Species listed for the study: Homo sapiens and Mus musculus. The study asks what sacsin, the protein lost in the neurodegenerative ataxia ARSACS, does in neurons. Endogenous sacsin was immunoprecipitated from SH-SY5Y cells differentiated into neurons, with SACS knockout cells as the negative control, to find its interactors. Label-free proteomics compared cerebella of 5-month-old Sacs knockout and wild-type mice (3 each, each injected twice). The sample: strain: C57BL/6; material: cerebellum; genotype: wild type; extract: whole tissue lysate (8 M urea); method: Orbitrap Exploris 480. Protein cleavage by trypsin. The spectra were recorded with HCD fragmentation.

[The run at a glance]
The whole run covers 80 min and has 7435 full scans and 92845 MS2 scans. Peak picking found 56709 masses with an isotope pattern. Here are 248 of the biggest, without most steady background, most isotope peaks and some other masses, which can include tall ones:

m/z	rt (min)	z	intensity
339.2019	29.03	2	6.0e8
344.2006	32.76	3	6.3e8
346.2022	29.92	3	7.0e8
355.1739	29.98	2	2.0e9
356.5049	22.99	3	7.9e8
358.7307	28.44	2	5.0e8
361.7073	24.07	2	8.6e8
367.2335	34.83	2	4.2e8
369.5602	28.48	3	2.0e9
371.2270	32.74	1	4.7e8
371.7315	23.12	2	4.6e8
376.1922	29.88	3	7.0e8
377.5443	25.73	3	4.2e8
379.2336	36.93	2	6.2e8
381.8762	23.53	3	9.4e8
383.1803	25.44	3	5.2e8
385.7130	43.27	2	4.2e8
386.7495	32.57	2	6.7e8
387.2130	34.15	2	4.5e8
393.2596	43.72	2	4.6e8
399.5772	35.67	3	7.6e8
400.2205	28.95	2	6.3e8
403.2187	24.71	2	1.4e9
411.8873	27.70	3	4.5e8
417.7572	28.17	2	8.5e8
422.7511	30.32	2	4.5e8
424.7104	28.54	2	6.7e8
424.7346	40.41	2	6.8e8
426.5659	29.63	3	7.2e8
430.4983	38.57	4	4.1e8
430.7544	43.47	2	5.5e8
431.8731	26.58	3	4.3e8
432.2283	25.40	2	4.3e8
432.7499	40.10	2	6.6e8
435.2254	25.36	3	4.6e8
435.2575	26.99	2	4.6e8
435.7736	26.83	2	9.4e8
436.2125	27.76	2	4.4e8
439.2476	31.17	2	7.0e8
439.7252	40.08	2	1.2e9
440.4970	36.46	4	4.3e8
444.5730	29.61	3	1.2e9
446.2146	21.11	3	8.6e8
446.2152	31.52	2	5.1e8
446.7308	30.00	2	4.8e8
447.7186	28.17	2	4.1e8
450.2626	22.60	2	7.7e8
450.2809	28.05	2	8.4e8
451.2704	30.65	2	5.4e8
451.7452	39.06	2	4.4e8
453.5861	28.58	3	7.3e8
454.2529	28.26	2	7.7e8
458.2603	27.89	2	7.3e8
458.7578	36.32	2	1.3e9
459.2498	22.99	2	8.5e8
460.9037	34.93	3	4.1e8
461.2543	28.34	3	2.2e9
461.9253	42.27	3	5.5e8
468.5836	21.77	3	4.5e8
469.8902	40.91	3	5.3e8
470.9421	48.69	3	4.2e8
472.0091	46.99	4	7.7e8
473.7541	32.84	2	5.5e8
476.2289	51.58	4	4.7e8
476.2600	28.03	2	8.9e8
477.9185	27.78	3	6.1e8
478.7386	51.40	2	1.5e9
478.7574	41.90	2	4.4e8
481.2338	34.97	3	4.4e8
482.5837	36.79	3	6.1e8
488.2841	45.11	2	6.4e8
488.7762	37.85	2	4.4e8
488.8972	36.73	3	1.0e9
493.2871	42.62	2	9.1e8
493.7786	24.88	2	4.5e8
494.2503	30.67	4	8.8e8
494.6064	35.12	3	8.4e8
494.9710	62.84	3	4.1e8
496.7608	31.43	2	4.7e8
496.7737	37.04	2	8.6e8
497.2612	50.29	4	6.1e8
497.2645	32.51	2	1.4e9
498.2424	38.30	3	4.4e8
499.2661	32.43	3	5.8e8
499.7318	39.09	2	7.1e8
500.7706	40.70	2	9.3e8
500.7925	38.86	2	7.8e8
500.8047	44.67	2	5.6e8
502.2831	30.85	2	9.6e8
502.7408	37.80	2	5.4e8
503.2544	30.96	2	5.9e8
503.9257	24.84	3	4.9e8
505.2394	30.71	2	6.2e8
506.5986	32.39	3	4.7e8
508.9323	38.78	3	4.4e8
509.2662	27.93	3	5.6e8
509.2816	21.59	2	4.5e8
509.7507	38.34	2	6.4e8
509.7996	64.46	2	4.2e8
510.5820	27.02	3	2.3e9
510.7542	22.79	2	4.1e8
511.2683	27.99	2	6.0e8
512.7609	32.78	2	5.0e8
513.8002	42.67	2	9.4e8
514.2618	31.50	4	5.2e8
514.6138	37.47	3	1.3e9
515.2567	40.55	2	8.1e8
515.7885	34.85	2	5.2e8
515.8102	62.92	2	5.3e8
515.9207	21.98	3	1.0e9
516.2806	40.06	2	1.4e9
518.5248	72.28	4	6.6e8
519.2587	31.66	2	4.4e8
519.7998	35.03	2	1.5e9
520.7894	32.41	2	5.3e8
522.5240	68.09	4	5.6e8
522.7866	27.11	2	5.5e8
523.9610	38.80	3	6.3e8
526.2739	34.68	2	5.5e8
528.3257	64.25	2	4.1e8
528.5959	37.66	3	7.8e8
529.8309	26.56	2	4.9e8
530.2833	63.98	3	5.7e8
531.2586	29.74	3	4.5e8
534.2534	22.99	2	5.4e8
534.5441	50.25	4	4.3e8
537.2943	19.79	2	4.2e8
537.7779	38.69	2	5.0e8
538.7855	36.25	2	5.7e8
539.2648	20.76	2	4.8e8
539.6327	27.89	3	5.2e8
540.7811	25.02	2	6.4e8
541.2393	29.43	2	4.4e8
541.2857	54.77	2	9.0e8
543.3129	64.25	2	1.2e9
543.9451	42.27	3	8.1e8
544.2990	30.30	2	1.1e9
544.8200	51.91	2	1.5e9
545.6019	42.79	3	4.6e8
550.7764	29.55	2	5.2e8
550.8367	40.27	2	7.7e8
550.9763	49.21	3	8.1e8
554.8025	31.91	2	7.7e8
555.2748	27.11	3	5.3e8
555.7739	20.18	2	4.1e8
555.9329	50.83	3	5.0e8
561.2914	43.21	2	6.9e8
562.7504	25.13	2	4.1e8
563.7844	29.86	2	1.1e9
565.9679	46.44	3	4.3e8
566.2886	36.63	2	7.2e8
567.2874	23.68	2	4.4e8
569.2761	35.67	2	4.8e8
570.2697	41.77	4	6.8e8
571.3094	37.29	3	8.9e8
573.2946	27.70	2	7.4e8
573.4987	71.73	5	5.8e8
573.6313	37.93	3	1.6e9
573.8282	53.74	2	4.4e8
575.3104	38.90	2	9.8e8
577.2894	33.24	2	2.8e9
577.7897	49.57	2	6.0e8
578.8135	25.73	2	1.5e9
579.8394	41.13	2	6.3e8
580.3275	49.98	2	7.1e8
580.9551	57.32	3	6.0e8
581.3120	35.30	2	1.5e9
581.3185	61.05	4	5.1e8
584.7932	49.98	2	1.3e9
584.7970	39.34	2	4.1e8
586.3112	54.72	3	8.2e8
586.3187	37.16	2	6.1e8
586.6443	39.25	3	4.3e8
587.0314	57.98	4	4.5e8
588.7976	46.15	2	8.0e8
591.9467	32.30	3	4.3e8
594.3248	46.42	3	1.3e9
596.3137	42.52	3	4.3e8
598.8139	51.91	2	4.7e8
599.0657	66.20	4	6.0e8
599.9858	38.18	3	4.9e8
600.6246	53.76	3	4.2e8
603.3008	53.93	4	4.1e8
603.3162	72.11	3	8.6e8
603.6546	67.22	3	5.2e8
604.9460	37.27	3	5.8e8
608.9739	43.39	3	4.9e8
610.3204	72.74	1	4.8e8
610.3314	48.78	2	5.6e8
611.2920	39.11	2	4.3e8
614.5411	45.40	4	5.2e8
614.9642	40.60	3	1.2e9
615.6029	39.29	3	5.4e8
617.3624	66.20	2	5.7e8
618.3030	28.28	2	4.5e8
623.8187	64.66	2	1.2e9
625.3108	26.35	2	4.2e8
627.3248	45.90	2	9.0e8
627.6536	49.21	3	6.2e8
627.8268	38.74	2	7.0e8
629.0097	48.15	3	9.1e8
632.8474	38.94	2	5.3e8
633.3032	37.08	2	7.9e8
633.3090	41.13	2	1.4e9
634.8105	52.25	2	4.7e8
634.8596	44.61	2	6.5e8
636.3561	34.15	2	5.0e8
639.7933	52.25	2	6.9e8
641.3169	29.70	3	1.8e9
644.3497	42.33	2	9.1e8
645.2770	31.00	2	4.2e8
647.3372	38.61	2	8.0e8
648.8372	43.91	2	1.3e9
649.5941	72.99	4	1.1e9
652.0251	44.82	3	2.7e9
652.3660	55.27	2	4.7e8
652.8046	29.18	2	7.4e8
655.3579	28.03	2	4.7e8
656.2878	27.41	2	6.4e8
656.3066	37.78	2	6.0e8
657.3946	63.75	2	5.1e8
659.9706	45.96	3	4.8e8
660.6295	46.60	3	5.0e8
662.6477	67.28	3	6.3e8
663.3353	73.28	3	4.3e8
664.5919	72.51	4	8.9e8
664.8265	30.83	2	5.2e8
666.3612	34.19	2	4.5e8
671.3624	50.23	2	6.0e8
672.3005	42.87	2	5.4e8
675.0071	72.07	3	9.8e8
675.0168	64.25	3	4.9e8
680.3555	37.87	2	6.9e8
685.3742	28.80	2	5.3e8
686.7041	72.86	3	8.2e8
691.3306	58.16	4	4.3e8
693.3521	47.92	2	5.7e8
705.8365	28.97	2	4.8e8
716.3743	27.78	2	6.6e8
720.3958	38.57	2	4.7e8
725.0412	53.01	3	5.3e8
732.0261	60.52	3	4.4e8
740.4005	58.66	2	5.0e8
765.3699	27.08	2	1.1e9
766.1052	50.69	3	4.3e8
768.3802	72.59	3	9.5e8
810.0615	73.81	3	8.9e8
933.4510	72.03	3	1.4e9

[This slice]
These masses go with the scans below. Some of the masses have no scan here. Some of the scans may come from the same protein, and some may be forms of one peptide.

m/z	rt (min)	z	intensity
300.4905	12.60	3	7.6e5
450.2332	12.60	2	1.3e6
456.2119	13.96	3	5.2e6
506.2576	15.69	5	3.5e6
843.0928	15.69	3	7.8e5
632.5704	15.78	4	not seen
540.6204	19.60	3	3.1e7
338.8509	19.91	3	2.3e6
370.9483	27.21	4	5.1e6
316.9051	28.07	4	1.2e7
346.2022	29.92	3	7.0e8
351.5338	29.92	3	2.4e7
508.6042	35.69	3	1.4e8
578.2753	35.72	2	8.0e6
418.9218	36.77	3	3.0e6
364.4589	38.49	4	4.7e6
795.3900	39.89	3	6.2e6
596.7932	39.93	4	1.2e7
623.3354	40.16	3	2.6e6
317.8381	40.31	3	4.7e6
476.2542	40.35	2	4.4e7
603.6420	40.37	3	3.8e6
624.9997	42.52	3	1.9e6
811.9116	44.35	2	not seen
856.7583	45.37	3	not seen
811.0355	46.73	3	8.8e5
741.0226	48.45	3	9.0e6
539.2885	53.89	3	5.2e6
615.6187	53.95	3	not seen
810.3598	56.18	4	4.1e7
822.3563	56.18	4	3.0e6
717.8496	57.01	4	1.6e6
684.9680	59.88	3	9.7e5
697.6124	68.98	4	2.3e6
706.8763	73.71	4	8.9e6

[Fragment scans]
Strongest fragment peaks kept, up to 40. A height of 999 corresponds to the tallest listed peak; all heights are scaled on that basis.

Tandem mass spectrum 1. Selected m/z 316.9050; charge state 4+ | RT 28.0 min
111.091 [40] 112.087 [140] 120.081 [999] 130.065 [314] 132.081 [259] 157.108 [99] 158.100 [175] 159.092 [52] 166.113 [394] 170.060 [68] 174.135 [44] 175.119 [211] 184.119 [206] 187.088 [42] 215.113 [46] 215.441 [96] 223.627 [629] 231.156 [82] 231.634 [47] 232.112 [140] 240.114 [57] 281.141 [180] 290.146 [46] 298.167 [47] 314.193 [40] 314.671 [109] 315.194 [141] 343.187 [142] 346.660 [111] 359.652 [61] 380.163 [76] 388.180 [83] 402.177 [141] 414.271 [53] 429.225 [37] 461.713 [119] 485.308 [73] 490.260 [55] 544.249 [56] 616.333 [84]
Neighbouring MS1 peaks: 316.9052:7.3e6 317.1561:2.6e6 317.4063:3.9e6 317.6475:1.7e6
Proposed sequence: RWFT(-h2o)MDDRR - 90%
Assignments:
120.08  F immonium
223.63  y3++
166.11  y2++
175.12  y1+
281.14  y4++
343.19  b2+
315.19  a2+
112.09  R-NH3 immonium
461.71  y7++
346.66  y5++
157.11  y1-H2O+
388.18  y6++
544.25  y4-NH3+
490.26  b3+
159.09  W immonium
215.11  y3-NH3++
314.19  y2-NH3+
429.23  y3-NH3+

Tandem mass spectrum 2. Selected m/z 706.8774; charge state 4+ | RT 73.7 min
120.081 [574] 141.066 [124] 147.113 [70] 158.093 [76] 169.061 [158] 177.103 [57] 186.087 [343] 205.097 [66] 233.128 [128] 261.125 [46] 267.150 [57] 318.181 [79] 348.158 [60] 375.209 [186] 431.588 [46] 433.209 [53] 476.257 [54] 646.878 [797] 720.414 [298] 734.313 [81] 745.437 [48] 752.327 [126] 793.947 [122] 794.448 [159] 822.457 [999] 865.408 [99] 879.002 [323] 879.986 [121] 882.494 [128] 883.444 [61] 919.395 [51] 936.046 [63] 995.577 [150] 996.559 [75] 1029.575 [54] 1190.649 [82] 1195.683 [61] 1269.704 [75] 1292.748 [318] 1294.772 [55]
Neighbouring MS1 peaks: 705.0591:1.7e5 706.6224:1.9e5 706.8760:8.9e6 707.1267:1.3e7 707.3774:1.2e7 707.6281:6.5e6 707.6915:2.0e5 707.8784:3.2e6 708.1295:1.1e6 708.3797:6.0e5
Proposed sequence: ANPYSSFSTLLGFFPSIIHRITPMK - 99%
Assignments:
822.46  y14++
646.88  y11++
120.08  F immonium
186.09  b2+
879.00  y15++
1292.75  y11+
720.41  y12++
375.21  y3+
794.45  y13++ isotope
169.06  b2-NH3+
995.58  y8+
882.49  y7+
793.95  y13++
318.18  LGF internal
158.09  a2+
147.11  y1+
205.10  GF internal
1195.68  y10+
348.16  PYS internal
177.10  GF-CO internal
1029.58  y18++
476.26  y4+
745.44  y6+
261.13  y2-NH3+
431.59  y11+++

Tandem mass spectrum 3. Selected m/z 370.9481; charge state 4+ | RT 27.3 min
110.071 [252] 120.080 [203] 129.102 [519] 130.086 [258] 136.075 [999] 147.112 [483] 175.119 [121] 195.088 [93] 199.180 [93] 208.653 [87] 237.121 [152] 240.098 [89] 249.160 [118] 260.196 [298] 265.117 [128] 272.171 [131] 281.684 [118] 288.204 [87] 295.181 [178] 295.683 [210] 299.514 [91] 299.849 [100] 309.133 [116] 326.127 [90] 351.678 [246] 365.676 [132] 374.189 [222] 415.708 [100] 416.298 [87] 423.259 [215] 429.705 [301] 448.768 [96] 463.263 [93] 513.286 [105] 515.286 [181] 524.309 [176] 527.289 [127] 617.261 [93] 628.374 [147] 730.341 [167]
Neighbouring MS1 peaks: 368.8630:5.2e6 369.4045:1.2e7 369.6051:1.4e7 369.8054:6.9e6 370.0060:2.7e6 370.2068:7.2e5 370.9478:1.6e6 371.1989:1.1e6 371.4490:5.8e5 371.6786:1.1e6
Proposed sequence: MGHPHGLQVTYLK - 99%
Assignments:
136.08  Y immonium
129.10  y1-H2O+
147.11  y1+
429.71  b8++
260.20  y2+
130.09  y1-NH3+
110.07  H immonium
423.26  y3+
524.31  y4+
730.34  b7+
237.12  TY-CO internal
365.68  b7++
265.12  TY internal
309.13  b6++
195.09  GH internal
617.26  b6+
326.13  b3+

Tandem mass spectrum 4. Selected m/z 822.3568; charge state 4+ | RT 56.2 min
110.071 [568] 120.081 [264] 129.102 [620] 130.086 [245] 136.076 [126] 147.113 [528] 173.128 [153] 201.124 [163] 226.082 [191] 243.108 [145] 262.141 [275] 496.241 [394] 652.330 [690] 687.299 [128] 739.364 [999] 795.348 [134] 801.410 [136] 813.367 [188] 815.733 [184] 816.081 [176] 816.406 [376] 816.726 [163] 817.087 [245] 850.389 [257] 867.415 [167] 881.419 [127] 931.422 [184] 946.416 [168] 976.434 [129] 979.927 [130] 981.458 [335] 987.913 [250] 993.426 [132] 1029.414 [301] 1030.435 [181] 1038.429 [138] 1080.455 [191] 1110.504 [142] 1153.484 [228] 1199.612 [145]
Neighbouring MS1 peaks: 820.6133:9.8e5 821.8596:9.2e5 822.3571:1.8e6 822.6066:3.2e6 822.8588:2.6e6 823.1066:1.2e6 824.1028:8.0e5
Proposed sequence: MTVAHM(ox)W(diox)FDNQIHEADTTENQSGVSFDK - 20%; else M(ox)TVAHMW(diox)FDNQIHEADTTENQSGVSFDK - 10%
The peaks do not settle the modification site.
Assignments (top candidate):
739.36  y7+
652.33  y6+
129.10  y1-H2O+
110.07  H immonium
147.11  y1+
496.24  y4+
981.46  y9+
1029.41  b17-H2O++
262.14  y2+
120.08  F immonium
850.39  y8-NH3+
987.91  b16++
130.09  y1-NH3+
1153.48  b19++
1080.46  b18-NH3++
867.42  y8+
201.12  TV internal
173.13  TV-CO internal
243.11  NQ internal
1110.50  y10+
1038.43  b17++
687.30  b6+

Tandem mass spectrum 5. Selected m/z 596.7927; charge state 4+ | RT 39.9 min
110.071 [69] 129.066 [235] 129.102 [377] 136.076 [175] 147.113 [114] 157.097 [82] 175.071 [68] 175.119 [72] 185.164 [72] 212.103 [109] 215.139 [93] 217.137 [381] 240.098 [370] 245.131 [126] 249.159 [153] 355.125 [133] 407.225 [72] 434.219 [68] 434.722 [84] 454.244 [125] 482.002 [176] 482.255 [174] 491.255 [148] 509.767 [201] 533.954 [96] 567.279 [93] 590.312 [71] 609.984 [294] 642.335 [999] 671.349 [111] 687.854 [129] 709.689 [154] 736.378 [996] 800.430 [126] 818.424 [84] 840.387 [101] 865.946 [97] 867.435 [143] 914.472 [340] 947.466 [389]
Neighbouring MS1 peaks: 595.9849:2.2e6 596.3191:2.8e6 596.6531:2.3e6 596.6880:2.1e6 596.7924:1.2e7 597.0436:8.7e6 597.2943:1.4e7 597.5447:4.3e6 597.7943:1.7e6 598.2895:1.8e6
Proposed sequence: EQDSPPMKPGALDAIREETGSR - 99%
Assignments:
642.34  y18+++
736.38  y14++
240.10  b2-H2O+
914.47  y17++
609.98  y17+++
129.07  GA internal
509.77  y9++
709.69  y20+++
491.26  y14+++
355.13  b3-H2O+
687.85  y13++
800.43  y15++
671.35  y19+++
865.95  y16++
533.95  y15+++
567.28  y10++
175.12  y1+

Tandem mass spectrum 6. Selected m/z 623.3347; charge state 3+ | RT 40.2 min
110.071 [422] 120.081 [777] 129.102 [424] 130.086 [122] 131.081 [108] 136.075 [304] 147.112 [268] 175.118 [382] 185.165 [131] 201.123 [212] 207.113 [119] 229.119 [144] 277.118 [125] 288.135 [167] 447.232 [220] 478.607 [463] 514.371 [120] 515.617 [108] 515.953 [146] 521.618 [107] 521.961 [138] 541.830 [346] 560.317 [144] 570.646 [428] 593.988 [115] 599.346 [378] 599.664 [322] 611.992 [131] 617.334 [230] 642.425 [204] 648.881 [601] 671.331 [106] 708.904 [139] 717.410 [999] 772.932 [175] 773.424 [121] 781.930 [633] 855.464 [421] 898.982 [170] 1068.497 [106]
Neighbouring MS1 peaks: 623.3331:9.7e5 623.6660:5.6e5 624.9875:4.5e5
Proposed sequence: ASFEHVDRFHQLILR - 99%
Assignments:
717.41  y11++
120.08  F immonium
781.93  y12++
648.88  y10++
570.65  y13+++
110.07  H immonium
855.46  y13++
175.12  y1+
599.35  y9++
541.83  y8++
617.33  parent-H2O+++
642.43  y5+
772.93  y12-H2O++
898.98  y14++
288.14  b3-H2O+
708.90  y11-NH3++
277.12  FE internal
773.42  y12-NH3++
514.37  y4+
131.08  a2+

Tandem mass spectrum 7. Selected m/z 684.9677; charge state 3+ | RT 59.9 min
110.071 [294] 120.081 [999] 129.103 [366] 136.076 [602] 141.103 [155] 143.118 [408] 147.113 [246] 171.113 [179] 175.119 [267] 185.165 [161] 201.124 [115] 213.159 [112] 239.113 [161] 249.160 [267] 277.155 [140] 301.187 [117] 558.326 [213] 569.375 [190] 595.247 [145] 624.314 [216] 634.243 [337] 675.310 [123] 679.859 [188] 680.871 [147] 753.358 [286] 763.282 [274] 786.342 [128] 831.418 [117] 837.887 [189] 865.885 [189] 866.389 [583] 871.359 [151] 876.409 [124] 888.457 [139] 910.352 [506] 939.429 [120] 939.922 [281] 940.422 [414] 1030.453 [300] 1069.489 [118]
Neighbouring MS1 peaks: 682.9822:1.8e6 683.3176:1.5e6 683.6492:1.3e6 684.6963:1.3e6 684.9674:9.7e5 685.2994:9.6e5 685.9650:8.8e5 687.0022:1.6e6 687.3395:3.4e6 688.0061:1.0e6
Proposed sequence: THNSALEYNIFEGME(-h2o)C(cam)R - 85%
Assignments:
120.08  F immonium
136.08  Y immonium
910.35  y7+
634.24  y5+
1030.45  b9+
110.07  H immonium
753.36  b7+
763.28  y6+
175.12  y1+
624.31  b6+
239.11  b2+

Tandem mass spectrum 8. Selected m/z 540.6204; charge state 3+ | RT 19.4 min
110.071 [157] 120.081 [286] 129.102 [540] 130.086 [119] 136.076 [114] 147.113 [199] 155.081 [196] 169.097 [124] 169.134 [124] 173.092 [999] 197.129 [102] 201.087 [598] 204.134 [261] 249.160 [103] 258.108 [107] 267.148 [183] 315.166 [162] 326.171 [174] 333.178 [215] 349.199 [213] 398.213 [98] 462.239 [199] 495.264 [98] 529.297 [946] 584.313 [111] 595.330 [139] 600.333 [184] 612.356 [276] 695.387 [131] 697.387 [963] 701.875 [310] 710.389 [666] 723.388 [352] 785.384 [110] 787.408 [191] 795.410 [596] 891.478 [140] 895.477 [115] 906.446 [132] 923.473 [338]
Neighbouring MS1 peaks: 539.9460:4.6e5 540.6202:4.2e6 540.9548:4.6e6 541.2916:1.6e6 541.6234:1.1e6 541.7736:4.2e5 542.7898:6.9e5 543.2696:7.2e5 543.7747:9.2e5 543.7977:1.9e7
Proposed sequence: AEGVRAPNQPAPVEGK - 99%
Assignments:
173.09  a2+
697.39  y7+
529.30  y5+
710.39  y14++
201.09  b2+
795.41  b8+
129.10  y1-H2O+
923.47  b9+
701.88  y14-NH3++
204.13  y2+
333.18  y3+
349.20  y7++
147.11  y1+
462.24  b9++
600.33  y6+
326.17  PVE internal
315.17  y3-H2O+
906.45  b9-NH3+
169.13  PV-CO internal
169.10  AP internal
130.09  y1-NH3+
895.48  a9+
584.31  b6+
258.11  b3+
197.13  PV internal
398.21  b8++
495.26  b5-H2O+

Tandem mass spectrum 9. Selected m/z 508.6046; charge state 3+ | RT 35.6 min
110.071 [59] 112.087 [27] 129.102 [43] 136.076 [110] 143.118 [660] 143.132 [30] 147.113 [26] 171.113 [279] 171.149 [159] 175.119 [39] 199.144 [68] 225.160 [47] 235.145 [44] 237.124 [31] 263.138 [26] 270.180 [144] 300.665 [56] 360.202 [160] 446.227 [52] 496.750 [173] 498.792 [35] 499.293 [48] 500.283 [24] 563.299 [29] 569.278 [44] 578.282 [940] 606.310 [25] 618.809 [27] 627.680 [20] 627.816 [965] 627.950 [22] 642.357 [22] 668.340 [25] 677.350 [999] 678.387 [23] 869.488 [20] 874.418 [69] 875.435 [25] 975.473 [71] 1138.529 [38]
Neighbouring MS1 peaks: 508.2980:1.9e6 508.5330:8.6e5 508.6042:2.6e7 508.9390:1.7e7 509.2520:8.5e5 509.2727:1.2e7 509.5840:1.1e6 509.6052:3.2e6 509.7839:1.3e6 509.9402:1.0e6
Proposed sequence: GIVVYTGDRTVMGR - 99%
Assignments:
677.35  y12++
627.82  y11++
578.28  y10++
143.12  a2+
171.11  b2+
496.75  y9++
360.20  y6++
171.15  VV-CO internal
270.18  b3+
136.08  Y immonium
975.47  y9-NH3+
874.42  y8-NH3+
199.14  VV internal
446.23  y8++
569.28  y10-H2O++
235.15  VY-CO internal
175.12  y1+
1138.53  y10-NH3+
563.30  y5+
112.09  R-NH3 immonium
618.81  y11-H2O++
263.14  VY internal
668.34  y12-H2O++

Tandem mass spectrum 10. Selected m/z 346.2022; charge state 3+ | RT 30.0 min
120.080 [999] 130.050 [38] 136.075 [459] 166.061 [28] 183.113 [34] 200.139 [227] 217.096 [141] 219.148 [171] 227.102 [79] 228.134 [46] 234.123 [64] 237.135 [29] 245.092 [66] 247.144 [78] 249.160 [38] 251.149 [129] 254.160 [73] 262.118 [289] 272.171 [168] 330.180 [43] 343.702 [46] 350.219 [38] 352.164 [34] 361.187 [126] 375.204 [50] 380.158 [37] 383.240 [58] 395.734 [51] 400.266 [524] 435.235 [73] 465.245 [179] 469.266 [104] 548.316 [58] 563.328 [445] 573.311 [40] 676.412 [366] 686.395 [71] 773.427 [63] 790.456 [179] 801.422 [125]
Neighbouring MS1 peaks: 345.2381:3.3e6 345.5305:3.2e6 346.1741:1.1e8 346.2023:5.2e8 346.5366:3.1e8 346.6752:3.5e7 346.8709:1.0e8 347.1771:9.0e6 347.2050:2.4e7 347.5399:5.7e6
Proposed sequence: VFNLYPRK - 99%
Assignments:
120.08  F immonium
400.27  y3+
136.08  Y immonium
563.33  y4+
676.41  y5+
262.12  FN internal
200.14  NL-CO internal
790.46  y6+
219.15  a2+
361.19  b3+
469.27  y7++
247.14  b2+
254.16  PR internal
234.12  FN-CO internal
773.43  y6-NH3+
383.24  y3-NH3+
395.73  y6++
375.20  FNL internal
228.13  NL internal

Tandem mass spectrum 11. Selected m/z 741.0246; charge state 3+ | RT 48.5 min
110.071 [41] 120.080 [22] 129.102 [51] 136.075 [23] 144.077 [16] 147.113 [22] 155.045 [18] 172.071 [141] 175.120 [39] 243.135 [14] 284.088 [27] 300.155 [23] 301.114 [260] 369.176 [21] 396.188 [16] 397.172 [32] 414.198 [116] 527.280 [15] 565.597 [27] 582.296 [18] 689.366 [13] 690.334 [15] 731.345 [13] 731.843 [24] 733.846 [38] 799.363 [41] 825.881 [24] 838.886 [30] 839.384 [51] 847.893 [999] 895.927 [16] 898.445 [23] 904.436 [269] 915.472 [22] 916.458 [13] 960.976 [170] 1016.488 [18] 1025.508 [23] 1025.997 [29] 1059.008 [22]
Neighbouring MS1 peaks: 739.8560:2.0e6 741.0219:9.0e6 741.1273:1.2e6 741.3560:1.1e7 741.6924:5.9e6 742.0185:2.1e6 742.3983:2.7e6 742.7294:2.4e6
Proposed sequence: NGEIIPMSSEFTPETERQR - 99%
Assignments:
847.89  y14++
904.44  y15++
301.11  b3+
960.98  y16++
172.07  b2+
414.20  b4+
839.38  y14-NH3++
799.36  y13++
175.12  y1+
733.85  y12++
397.17  b4-NH3+
838.89  y14-H2O++
284.09  b3-NH3+
300.16  GEI internal
1025.51  y17++
898.45  y7-NH3+
120.08  F immonium
915.47  y7+
1016.49  y17-H2O++
582.30  y9++
155.05  b2-NH3+
144.08  a2+
396.19  b4-H2O+
895.93  y15-NH3++
527.28  b5+
690.33  y11++
243.14  EI internal
689.37  y5+

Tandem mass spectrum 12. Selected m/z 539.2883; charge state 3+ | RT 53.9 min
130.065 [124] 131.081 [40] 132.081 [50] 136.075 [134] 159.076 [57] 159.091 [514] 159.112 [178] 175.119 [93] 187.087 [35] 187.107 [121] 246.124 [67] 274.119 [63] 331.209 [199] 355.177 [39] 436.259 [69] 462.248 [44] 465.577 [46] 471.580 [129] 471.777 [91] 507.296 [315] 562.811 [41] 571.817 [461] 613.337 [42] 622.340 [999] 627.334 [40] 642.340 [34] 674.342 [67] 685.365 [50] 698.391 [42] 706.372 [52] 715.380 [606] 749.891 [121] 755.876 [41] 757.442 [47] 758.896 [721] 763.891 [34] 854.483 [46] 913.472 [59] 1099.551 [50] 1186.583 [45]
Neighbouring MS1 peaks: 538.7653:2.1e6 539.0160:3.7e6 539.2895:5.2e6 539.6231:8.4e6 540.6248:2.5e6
Proposed sequence: VSWTEAAGVIRDGVR - 99%
Assignments:
622.34  y12++
758.90  y14++
715.38  y13++
159.09  W immonium
571.82  y11++
507.30  y10++
331.21  y3+
159.11  a2+
749.89  y14-H2O++
187.11  b2+
175.12  y1+
471.78  y9++
436.26  y8++
246.12  SW-CO internal
274.12  SW internal
706.37  y13-H2O++
854.48  y8-NH3+
698.39  y6-NH3+
613.34  y12-H2O++
562.81  y11-H2O++
355.18  b3-H2O+

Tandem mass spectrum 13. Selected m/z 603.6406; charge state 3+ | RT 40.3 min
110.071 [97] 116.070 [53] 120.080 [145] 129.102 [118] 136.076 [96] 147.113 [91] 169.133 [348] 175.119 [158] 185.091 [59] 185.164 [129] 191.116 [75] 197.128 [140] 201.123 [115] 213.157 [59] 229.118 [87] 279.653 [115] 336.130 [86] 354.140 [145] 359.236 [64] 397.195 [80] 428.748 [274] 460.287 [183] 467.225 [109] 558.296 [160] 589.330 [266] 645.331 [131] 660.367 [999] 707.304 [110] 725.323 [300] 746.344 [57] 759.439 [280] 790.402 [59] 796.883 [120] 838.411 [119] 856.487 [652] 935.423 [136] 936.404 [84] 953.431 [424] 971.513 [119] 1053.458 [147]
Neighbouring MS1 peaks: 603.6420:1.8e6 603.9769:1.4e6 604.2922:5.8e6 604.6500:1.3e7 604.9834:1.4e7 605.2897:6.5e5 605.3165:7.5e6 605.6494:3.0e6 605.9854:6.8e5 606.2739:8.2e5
Proposed sequence: ESHLSNGLDPVAETAIR - 99%
Assignments:
660.37  y6+
856.49  y8+
953.43  b9+
169.13  PV-CO internal
725.32  b7+
759.44  y7+
428.75  y8++
589.33  y5+
460.29  y4+
175.12  y1+
354.14  b3+
197.13  PV internal
935.42  b9-H2O+
971.51  y9+
838.41  b8+
201.12  LS internal
707.30  b7-H2O+
467.23  b4+
110.07  H immonium
229.12  LD internal
336.13  b3-H2O+
936.40  b9-NH3+
359.24  y3+

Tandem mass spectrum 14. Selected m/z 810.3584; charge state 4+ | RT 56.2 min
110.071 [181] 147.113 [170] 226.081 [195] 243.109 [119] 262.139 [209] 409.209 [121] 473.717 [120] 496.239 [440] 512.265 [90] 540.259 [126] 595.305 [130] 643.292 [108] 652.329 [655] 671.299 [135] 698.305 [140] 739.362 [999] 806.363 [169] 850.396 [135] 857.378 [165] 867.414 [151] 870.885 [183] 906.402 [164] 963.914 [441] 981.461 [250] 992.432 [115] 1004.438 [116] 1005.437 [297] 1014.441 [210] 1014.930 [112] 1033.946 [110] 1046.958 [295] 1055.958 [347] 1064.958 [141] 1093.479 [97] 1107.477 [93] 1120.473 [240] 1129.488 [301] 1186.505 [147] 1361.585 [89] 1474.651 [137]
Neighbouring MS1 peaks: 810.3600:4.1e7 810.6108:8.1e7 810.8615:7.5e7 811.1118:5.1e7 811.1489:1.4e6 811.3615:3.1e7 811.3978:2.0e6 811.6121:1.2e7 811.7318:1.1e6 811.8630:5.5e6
Proposed sequence: MTVAHMWFDNQIHEADTTENQSGVSFDK - 99%
Assignments:
739.36  y7+
652.33  y6+
963.91  b16++
496.24  y4+
1055.96  b18-H2O++
1129.49  b19++
1005.44  b17-H2O++
981.46  y9+
1120.47  b19-H2O++
1014.44  b17++
262.14  y2+
870.89  b14++
110.07  H immonium
147.11  y1+
806.36  b13++
857.38  b7+
906.40  b15++
867.41  y8+
1186.51  b20++
1064.96  b18++
1474.65  b12+
671.30  b6+
850.40  y8-NH3+
595.31  y5+
540.26  b5+
409.21  y3+
243.11  NQ internal
1004.44  b8+
1093.48  y10-NH3+
512.27  a5+
1361.59  b11+

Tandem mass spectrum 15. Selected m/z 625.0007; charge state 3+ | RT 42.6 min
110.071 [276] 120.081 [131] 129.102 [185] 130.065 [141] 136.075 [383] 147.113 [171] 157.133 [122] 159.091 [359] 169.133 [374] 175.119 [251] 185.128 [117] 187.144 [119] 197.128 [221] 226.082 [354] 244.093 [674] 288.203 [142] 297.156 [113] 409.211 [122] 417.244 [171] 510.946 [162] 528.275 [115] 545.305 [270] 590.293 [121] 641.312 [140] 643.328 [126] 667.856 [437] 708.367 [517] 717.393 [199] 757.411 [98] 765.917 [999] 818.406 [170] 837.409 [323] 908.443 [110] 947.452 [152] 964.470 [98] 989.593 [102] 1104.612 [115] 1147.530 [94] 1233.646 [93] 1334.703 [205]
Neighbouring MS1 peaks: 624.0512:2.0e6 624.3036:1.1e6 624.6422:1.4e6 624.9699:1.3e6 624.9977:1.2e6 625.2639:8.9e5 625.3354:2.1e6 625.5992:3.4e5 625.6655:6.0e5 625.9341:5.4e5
Proposed sequence: ENVPVTEDNFVRVQVK - 99%
Assignments:
765.92  y13++
244.09  b2+
667.86  y11++
226.08  b2-H2O+
1334.70  y11+
717.39  y12++
129.10  y1-H2O+
147.11  y1+
510.95  y13+++
120.08  F immonium
1104.61  y9+
989.59  y8+
757.41  y13-NH3++
1233.65  y10+

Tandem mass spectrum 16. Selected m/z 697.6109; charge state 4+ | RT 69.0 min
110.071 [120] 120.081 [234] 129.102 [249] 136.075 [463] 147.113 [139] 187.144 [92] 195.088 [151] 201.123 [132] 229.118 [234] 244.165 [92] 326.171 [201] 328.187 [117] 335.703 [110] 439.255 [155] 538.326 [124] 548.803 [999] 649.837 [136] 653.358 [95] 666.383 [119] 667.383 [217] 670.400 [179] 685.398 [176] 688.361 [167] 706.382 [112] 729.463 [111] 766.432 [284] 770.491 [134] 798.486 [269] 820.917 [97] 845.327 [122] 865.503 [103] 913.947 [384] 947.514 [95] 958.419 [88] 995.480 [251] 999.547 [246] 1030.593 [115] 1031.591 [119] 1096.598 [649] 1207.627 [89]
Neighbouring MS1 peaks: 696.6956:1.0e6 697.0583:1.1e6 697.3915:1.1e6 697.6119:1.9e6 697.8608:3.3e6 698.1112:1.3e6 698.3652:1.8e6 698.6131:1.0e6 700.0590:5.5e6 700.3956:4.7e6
Proposed sequence: RTLGLGSLYGENDLLDLDGDPLRER - 90%
Assignments:
136.08  Y immonium
913.95  y16++
798.49  b8+
995.48  y17++
667.38  b7-H2O+
326.17  DPL internal
670.40  y5+
685.40  b7+
649.84  y11++
770.49  a8+
706.38  y12++
335.70  y5++
820.92  y14++

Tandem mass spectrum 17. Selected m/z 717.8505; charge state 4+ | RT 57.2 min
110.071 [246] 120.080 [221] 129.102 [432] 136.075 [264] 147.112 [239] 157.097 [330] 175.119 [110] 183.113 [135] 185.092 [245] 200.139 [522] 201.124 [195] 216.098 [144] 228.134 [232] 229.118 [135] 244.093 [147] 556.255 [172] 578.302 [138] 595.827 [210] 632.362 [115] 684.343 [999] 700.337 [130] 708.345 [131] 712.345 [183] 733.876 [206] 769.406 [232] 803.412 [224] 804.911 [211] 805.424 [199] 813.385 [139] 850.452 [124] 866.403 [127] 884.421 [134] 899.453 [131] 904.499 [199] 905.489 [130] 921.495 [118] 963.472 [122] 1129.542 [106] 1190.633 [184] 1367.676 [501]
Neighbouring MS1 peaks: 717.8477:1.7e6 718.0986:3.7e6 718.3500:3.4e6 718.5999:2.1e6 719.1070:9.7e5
Proposed sequence: SPPVAMETASTGMAAVPDALDHSPSSTLK - 90%
Assignments:
684.34  y13++
1367.68  y13+
129.10  y1-H2O+
157.10  a2+
110.07  H immonium
185.09  b2+
147.11  y1+
769.41  y15++
804.91  y16++
733.88  y14++
201.12  LD-CO internal
712.35  b7+
813.39  b8+
578.30  y11++
229.12  LD internal
884.42  b9+
866.40  b9-H2O+
632.36  y6+

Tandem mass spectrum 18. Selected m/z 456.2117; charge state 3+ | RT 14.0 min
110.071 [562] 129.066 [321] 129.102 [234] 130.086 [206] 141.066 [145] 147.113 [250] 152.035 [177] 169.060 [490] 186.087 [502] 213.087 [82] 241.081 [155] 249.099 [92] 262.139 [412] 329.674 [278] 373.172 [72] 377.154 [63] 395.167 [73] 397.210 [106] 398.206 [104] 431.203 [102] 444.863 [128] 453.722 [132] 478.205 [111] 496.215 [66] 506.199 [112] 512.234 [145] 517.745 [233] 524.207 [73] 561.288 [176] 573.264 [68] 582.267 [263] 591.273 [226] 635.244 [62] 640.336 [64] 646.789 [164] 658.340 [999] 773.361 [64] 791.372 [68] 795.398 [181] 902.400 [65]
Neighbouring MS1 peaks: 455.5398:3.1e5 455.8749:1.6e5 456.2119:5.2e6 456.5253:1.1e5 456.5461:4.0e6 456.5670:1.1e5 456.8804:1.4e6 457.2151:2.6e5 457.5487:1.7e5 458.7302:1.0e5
Proposed sequence: GQEEQHPGLEDK - 99%
Assignments:
658.34  y6+
110.07  H immonium
186.09  b2+
169.06  b2-NH3+
262.14  y2+
329.67  y6++
582.27  y10-H2O++
147.11  y1+
129.10  y1-H2O+
517.75  y9-H2O++
591.27  y10++
130.09  y1-NH3+
795.40  y7+
561.29  y5+
646.79  y11-NH3++
512.23  PGLED internal
453.72  y8-NH3++
397.21  PGLE internal
398.21  y7++
395.17  EQH internal
524.21  EEQH internal
373.17  y3-H2O+
377.15  EQH-H2O internal

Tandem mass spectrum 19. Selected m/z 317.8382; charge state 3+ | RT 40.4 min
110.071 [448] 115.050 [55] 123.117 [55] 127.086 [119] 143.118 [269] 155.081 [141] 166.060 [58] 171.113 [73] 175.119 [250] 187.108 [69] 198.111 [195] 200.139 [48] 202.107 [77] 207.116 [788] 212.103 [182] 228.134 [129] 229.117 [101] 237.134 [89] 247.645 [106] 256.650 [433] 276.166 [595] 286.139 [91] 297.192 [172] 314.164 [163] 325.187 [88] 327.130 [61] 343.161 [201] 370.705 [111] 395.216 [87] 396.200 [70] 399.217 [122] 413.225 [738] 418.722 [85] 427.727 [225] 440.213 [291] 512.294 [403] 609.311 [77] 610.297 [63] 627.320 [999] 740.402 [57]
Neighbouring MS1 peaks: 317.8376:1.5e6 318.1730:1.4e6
Proposed sequence: PGGIDVHTR - 99%
Assignments:
627.32  y5+
207.12  y3++
413.23  y3+
276.17  y2+
110.07  H immonium
256.65  y4++
512.29  y4+
440.21  b5+
143.12  GI-CO internal
175.12  y1+
427.73  y8++
343.16  GGID internal
198.11  y3-H2O++
212.10  b3+
297.19  a4+
314.16  y5++
155.08  b2+
228.13  GGI internal
399.22  y7++
127.09  a2+
370.71  y6++
247.65  y4-H2O++
229.12  ID internal
286.14  GID internal
237.13  VH internal
325.19  b4+
395.22  y3-H2O+
418.72  y8-H2O++
609.31  y5-H2O+
171.11  GI internal
396.20  y3-NH3+
610.30  y5-NH3+
740.40  y6+
115.05  GG internal

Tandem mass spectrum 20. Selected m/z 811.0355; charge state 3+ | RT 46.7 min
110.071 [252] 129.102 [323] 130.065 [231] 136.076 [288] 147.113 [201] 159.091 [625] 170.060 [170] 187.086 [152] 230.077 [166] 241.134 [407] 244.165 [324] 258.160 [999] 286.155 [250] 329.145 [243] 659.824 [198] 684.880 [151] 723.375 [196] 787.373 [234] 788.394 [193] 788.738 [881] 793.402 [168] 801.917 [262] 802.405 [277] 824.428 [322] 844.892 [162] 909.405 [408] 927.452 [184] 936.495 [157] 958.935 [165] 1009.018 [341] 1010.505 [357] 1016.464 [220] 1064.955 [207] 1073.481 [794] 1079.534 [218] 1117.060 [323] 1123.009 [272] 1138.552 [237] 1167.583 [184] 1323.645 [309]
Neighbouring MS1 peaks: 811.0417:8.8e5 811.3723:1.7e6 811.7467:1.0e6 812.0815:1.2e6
Proposed sequence: WVNDVEDSYGQQWTYEQRK - 99%
Assignments:
258.16  a2+
1073.48  y17++
159.09  W immonium
909.41  y14++
1010.51  y7+
129.10  y1-H2O+
824.43  y6+
1323.65  y10+
136.08  Y immonium
1123.01  y18++
286.16  b2+
329.15  VND internal
1138.55  y8+
787.37  y12++
1016.46  y16++
1064.96  y17-NH3++
147.11  y1+
723.38  y5+
230.08  ND internal
958.94  y15++
844.89  y13++

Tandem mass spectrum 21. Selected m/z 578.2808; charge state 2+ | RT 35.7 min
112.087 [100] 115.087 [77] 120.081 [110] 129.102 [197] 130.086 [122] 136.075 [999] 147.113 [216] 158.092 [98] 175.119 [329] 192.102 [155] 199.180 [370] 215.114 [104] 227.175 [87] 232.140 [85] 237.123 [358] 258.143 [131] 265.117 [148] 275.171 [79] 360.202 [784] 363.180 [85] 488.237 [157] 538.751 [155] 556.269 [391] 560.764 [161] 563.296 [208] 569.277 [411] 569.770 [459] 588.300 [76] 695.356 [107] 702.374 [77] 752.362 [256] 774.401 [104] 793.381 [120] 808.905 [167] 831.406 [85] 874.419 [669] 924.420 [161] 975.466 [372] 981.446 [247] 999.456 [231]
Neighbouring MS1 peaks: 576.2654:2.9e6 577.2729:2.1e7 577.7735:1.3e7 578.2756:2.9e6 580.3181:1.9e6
Against scan 9, this peptide measures about 368.24 Da lighter. Shared peaks include that scan's y1+, y5+ and y6++.
Proposed sequence: YTGDRTVMGR - 99%
Assignments:
136.08  Y immonium
360.20  y6++
874.42  y8-NH3+
569.77  parent-NH3++
569.28  parent-H2O++
975.47  y9-NH3+
237.12  a2+
175.12  y1+
981.45  b9+
563.30  y5+
924.42  b8+
488.24  y9-NH3++
265.12  b2+
793.38  b7+
215.11  y2-NH3+
112.09  R-NH3 immonium
158.09  y1-NH3+
232.14  y2+
363.18  y3+
702.37  y6-NH3+

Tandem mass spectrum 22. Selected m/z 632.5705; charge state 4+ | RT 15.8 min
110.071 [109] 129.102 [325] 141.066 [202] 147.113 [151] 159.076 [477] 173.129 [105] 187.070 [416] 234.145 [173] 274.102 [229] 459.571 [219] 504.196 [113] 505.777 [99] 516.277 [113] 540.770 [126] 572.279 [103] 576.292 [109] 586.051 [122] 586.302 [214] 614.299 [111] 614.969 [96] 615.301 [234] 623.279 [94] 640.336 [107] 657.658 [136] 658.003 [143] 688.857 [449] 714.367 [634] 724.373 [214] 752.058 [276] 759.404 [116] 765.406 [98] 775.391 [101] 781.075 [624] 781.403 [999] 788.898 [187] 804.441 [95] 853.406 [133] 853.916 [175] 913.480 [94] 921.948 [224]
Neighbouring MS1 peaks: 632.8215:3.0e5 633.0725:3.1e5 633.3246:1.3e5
Proposed sequence: GESLGIKHEEAPGHRPTTNPNASK - 99%
Assignments:
781.40  y22+++ isotope
714.37  y20+++
781.08  y22+++
159.08  a2+
688.86  y13++
187.07  b2+
129.10  y1-H2O+
752.06  y21+++
274.10  b3+
921.95  y17++
459.57  y13+++
724.37  y14++
788.90  y15++
234.15  y2+
147.11  y1+
657.66  y18+++
853.41  y16++
540.77  b10++
516.28  y5+
110.07  H immonium
576.29  b11++
640.34  y12++
614.97  y17+++
804.44  b8-H2O+

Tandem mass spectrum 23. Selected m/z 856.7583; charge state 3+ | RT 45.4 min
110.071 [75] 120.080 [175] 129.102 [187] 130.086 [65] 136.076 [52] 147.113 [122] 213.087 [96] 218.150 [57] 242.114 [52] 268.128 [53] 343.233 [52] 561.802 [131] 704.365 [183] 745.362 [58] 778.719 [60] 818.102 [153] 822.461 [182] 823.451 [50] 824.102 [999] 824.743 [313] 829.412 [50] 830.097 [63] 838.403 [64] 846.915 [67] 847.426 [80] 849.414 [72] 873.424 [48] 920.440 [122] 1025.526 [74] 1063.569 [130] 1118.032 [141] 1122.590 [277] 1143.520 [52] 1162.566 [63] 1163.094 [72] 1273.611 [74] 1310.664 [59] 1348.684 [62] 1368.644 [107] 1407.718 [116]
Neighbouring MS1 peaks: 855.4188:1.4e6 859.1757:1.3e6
Proposed sequence: AAS(ph)LRGGVGAPGSPSTPPTRFFTEK - 75%
Assignments:
824.10  parent-H3PO4+++
1122.59  y9+
129.10  y1-H2O+
704.37  y12++
822.46  b10-H3PO4+
120.08  F immonium
561.80  y9++
1063.57  b13-H3PO4+
147.11  y1+
920.44  b10+
1407.72  y12+
1025.53  y8+
849.41  b9+
130.09  y1-NH3+
1348.68  b16-H3PO4+
1310.66  y11+
1143.52  b13-H2O+
242.11  PGS internal

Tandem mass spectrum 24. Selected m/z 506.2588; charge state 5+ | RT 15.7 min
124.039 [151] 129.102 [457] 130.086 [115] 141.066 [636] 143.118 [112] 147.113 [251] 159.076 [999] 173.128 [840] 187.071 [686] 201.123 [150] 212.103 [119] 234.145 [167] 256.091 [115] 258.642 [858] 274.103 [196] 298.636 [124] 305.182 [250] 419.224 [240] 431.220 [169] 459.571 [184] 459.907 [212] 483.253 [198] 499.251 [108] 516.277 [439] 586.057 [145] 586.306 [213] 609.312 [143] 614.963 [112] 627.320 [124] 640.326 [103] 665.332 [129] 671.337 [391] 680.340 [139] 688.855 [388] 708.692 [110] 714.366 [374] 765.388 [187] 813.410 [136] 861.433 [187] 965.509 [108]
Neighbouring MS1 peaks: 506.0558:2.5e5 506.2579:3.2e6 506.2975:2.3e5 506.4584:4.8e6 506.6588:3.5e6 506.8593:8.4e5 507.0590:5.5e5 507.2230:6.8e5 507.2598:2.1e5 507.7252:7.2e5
The same neutral mass as scan 22, in a different charge state and at about the same time. Shared peaks include that scan's y1+, y2+, y5+, y12++, y13++, y13+++, y17+++ and y20+++.
Proposed sequence: GESLGIKHEEAPGHRPTTNPNASK - 99%
Assignments:
159.08  a2+
258.64  y5++
173.13  SL-CO internal
187.07  b2+
129.10  y1-H2O+
516.28  y5+
671.34  b19+++
688.86  y13++
714.37  y20+++
147.11  y1+
305.18  y3+
419.22  y4+
459.91  y13+++ isotope
483.25  y14+++
274.10  b3+
459.57  y13+++
234.15  y2+
201.12  SL internal
680.34  y13-NH3++
212.10  NP internal
130.09  y1-NH3+
256.09  b3-H2O+
614.96  y17+++
499.25  y5-NH3+
640.33  y12++

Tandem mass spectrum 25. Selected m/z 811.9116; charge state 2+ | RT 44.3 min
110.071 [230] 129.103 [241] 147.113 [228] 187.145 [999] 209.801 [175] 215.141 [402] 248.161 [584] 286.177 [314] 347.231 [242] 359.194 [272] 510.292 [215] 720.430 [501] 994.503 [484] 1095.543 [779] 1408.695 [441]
Proposed sequence: TIANQTNC(cam)PLYVTK - 99%
Assignments:
187.15  a2+
1095.54  y9+
248.16  y2+
720.43  y6+
994.50  y8+
1408.70  y12+
215.14  b2+
286.18  b3+
347.23  y3+
129.10  y1-H2O+
147.11  y1+
510.29  y4+

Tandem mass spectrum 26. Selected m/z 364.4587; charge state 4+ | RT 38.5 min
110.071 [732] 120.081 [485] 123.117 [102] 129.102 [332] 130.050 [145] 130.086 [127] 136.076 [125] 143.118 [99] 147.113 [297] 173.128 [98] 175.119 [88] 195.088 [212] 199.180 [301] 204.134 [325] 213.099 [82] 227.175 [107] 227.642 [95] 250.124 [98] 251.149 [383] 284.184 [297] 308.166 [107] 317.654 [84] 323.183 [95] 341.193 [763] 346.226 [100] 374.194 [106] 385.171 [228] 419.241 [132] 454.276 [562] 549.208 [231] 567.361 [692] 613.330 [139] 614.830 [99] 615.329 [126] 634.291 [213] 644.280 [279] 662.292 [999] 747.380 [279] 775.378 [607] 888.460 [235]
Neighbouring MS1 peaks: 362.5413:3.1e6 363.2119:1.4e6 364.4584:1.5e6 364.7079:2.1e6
Proposed sequence: ILDRCSSILLHGK - 99%
Assignments:
341.19  y3+
110.07  H immonium
567.36  y5+
775.38  b7+
454.28  y4+
251.15  LH internal
129.10  y1-H2O+
204.13  y2+
199.18  a2+
147.11  y1+
284.18  y5++
747.38  a7+
888.46  b8+
195.09  HG internal
419.24  y8-NH3++
130.09  y1-NH3+
615.33  y11++ isotope
227.18  b2+
614.83  y11++
227.64  y4++
323.18  y3-H2O+

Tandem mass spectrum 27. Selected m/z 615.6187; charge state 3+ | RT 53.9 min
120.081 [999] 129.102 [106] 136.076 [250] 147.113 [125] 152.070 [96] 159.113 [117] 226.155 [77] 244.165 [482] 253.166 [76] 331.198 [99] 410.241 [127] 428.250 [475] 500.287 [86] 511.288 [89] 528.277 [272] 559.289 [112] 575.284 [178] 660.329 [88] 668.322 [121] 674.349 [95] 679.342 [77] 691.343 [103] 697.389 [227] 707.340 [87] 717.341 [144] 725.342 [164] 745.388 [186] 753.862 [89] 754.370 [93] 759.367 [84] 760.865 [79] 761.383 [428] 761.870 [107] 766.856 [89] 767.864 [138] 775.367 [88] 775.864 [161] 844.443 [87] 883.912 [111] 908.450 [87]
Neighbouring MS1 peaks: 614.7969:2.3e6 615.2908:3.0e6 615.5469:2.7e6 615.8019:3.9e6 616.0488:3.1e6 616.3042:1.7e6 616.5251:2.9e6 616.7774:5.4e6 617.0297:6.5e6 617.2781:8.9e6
Proposed sequence: not identified

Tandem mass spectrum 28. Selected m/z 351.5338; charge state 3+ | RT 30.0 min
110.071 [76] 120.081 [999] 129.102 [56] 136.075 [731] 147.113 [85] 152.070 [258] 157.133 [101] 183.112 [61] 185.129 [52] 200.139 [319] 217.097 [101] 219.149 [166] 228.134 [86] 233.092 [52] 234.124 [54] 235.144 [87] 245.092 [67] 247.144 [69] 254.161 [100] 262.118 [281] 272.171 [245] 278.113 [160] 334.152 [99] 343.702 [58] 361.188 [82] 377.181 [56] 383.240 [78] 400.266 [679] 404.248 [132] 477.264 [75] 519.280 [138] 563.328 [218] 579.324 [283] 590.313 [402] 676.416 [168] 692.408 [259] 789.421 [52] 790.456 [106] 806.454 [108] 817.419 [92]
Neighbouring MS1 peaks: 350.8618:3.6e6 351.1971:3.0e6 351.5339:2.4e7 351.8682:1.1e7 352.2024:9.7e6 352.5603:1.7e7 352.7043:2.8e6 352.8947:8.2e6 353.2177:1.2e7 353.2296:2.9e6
Proposed sequence: unknown

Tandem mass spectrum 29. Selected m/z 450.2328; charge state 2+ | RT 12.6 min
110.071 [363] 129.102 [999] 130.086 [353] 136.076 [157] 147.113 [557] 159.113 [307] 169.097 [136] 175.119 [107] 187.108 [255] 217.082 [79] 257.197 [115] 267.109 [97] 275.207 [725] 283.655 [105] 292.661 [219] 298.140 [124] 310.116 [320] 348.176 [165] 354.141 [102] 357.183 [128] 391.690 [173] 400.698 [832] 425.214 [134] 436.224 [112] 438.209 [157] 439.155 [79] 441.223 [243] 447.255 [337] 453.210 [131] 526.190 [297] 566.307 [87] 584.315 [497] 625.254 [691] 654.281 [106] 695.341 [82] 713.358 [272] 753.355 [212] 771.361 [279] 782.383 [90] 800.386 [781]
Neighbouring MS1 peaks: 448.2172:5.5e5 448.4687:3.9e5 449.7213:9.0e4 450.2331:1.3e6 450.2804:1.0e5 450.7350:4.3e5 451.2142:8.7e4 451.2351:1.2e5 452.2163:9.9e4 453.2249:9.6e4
Proposed sequence: VSEHGDKK - 99%
Assignments:
129.10  y1-H2O+
400.70  y7++
800.39  y7+
275.21  y2+
625.25  b6+
147.11  y1+
584.32  y5+
110.07  H immonium
130.09  y1-NH3+
447.26  y4+
310.12  HGD internal
159.11  a2+
713.36  y6+
187.11  b2+
441.22  parent-H2O++
292.66  y5++
753.36  b7+
391.69  y7-H2O++
348.18  y6-H2O++
438.21  HGDK internal
169.10  b2-H2O+
425.21  a4+
453.21  b4+
357.18  y6++
298.14  b3-H2O+
257.20  y2-H2O+
283.66  y5-H2O++
354.14  SEH internal
267.11  EH internal
782.38  y7-H2O+
566.31  y5-H2O+
695.34  y6-H2O+
217.08  SE internal
439.16  EHGD internal

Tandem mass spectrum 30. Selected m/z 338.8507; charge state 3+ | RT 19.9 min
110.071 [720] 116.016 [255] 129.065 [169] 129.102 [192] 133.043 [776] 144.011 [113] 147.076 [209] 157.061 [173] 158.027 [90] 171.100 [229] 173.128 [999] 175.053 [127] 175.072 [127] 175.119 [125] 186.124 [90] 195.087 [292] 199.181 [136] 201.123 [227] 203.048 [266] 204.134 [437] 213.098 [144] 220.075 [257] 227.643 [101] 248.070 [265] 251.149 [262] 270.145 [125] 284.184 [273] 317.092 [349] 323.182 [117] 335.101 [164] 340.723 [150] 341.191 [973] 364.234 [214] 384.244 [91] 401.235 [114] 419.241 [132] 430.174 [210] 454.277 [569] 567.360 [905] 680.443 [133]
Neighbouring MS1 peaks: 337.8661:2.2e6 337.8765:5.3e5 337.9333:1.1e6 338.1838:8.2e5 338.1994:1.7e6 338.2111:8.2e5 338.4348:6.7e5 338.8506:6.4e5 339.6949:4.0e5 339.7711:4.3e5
Compared with scan 26, the neutral mass is about 440.28 Da lighter. Recurring here: scan 26's y2+, y3+, y4+, y4++, y5+ and y5++. Moved by the same mass: scan 26's b7+ to 335.10 (b3+ here).
Proposed sequence: C(cam)SSILLHGK - 99%
Assignments:
173.13  SI-CO internal
341.19  y3+
567.36  y5+
133.04  a1+
110.07  H immonium
454.28  y4+
204.13  y2+
317.09  b3-H2O+
195.09  HG internal
284.18  y5++
248.07  b2+
251.15  LH internal
220.08  a2+
171.10  y3++
201.12  SI internal
364.23  LLH internal
430.17  b4-H2O+
147.08  SS-CO internal
129.10  y1-H2O+
157.06  SS-H2O internal
335.10  b3+
340.72  y6++
680.44  y6+
419.24  y8-NH3++
175.07  SS internal
323.18  y3-H2O+
227.64  y4++
384.24  y7++
186.12  y2-H2O+

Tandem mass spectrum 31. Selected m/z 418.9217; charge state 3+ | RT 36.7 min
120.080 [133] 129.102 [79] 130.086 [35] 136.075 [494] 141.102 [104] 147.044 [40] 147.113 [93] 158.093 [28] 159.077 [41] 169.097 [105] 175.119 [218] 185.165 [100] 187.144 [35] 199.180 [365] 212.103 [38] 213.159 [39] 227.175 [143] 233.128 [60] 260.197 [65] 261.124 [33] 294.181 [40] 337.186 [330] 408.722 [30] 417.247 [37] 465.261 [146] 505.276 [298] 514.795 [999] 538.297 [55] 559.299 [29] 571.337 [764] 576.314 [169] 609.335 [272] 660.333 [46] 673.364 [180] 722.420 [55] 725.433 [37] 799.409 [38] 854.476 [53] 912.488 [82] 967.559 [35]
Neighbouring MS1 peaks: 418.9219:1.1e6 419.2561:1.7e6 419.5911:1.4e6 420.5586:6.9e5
Proposed sequence: ILVLRNELER - 99%
Assignments:
514.80  y8++
571.34  y9++
199.18  a2+
175.12  y1+
465.26  y7++
227.18  b2+
185.17  LV-CO internal
912.49  y7-NH3+
660.33  y5+
213.16  LV internal
799.41  y6-NH3+
417.25  y3+
408.72  y6++
158.09  y1-NH3+

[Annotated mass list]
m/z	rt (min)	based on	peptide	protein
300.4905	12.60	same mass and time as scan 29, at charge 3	VSEHGDKK	Atp1a1
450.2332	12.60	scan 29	VSEHGDKK	Atp1a1
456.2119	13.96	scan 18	GQEEQHPGLEDK	Rtn1
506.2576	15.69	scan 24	GESLGIKHEEAPGHRPTTNPNASK	Csrp1
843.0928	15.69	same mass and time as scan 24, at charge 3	GESLGIKHEEAPGHRPTTNPNASK	Csrp1
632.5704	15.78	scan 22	GESLGIKHEEAPGHRPTTNPNASK	Csrp1
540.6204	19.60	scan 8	AEGVRAPNQPAPVEGK	Rtn1
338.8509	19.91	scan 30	C(cam)SSILLHGK	Atp1a1
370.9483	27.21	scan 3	MGHPHGLQVTYLK	Adap1
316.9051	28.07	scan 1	RWFT(-h2o)MDDRR	Adap1
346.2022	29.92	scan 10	VFNLYPRK	Dpysl2
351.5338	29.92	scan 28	no label	-
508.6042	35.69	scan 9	GIVVYTGDRTVMGR	Atp1a1
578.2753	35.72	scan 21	YTGDRTVMGR	Atp1a1
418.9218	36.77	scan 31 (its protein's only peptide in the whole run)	ILVLRNELER	Uvrag (rests on one peptide)
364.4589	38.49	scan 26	ILDRCSSILLHGK	Atp1a1
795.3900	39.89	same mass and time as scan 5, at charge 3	EQDSPPMKPGALDAIREETGSR	Rtn1
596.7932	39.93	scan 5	EQDSPPMKPGALDAIREETGSR	Rtn1
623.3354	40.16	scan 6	ASFEHVDRFHQLILR	Mras
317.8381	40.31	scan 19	PGGIDVHTR	Dpysl2
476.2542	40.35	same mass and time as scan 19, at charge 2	PGGIDVHTR	Dpysl2
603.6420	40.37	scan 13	ESHLSNGLDPVAETAIR	C2cd2l
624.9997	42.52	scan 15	ENVPVTEDNFVRVQVK	Cryzl1
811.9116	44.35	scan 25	TIANQTNC(cam)PLYVTK	Dpysl2
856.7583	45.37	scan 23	AAS(ph)LRGGVGAPGSPSTPPTRFFTEK (uncertain)	Ppm1h, if the peptide is right
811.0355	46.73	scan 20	WVNDVEDSYGQQWTYEQRK	Atp1a1
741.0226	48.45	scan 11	NGEIIPMSSEFTPETERQR	Ppm1h
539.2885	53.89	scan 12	VSWTEAAGVIRDGVR	Cryzl1
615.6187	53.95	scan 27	no label	-
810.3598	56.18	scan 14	MTVAHMWFDNQIHEADTTENQSGVSFDK	Atp1a1
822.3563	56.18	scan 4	MTVAHM(ox)W(diox)FDNQIHEADTTENQSGVSFDK (only a guess)	Atp1a1, if the peptide is right
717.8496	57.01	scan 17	SPPVAMETASTGMAAVPDALDHSPSSTLK	Rtn1
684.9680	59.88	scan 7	THNSALEYNIFEGME(-h2o)C(cam)R	Dpysl2
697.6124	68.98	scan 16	RTLGLGSLYGENDLLDLDGDPLRER	ARHGEF11
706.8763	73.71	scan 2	ANPYSSFSTLLGFFPSIIHRITPMK	Mtnd5

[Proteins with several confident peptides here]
- Scans 1 and 3: 2 peptides of ArfGAP with dual PH domains 1 (Adap1, E9PY16). These scans cover residues 189-201 and 273-281 of its 374 residues.
- Scans 5, 8, 17 and 18: 4 peptides of Reticulon-1 (Rtn1, Q8K0T0). These scans cover residues 70-98, 207-218, 233-248 and 484-505 of its 780 residues.
- Scans 7, 10, 19 and 25: 4 peptides of Dihydropyrimidinase-related protein 2 (Dpysl2, O08553). These scans cover residues 67-75, 241-254, 391-398 and 424-440 of its 572 residues.
- Scans 9, 14, 20, 21, 26, 29 and 30: 7 peptides of Sodium/potassium-transporting ATPase subunit alpha-1 (Atp1a1, Q8VDN2). These scans cover residues 15-22, 256-269, 386-413, 514-526 and 894-912 of its 1023 residues. Scan 4 may belong here too.
- Scans 12 and 15: 2 peptides of Quinone oxidoreductase-like protein 1 (Cryzl1, Q921W4). These scans cover residues 23-38 and 117-131 of its 348 residues.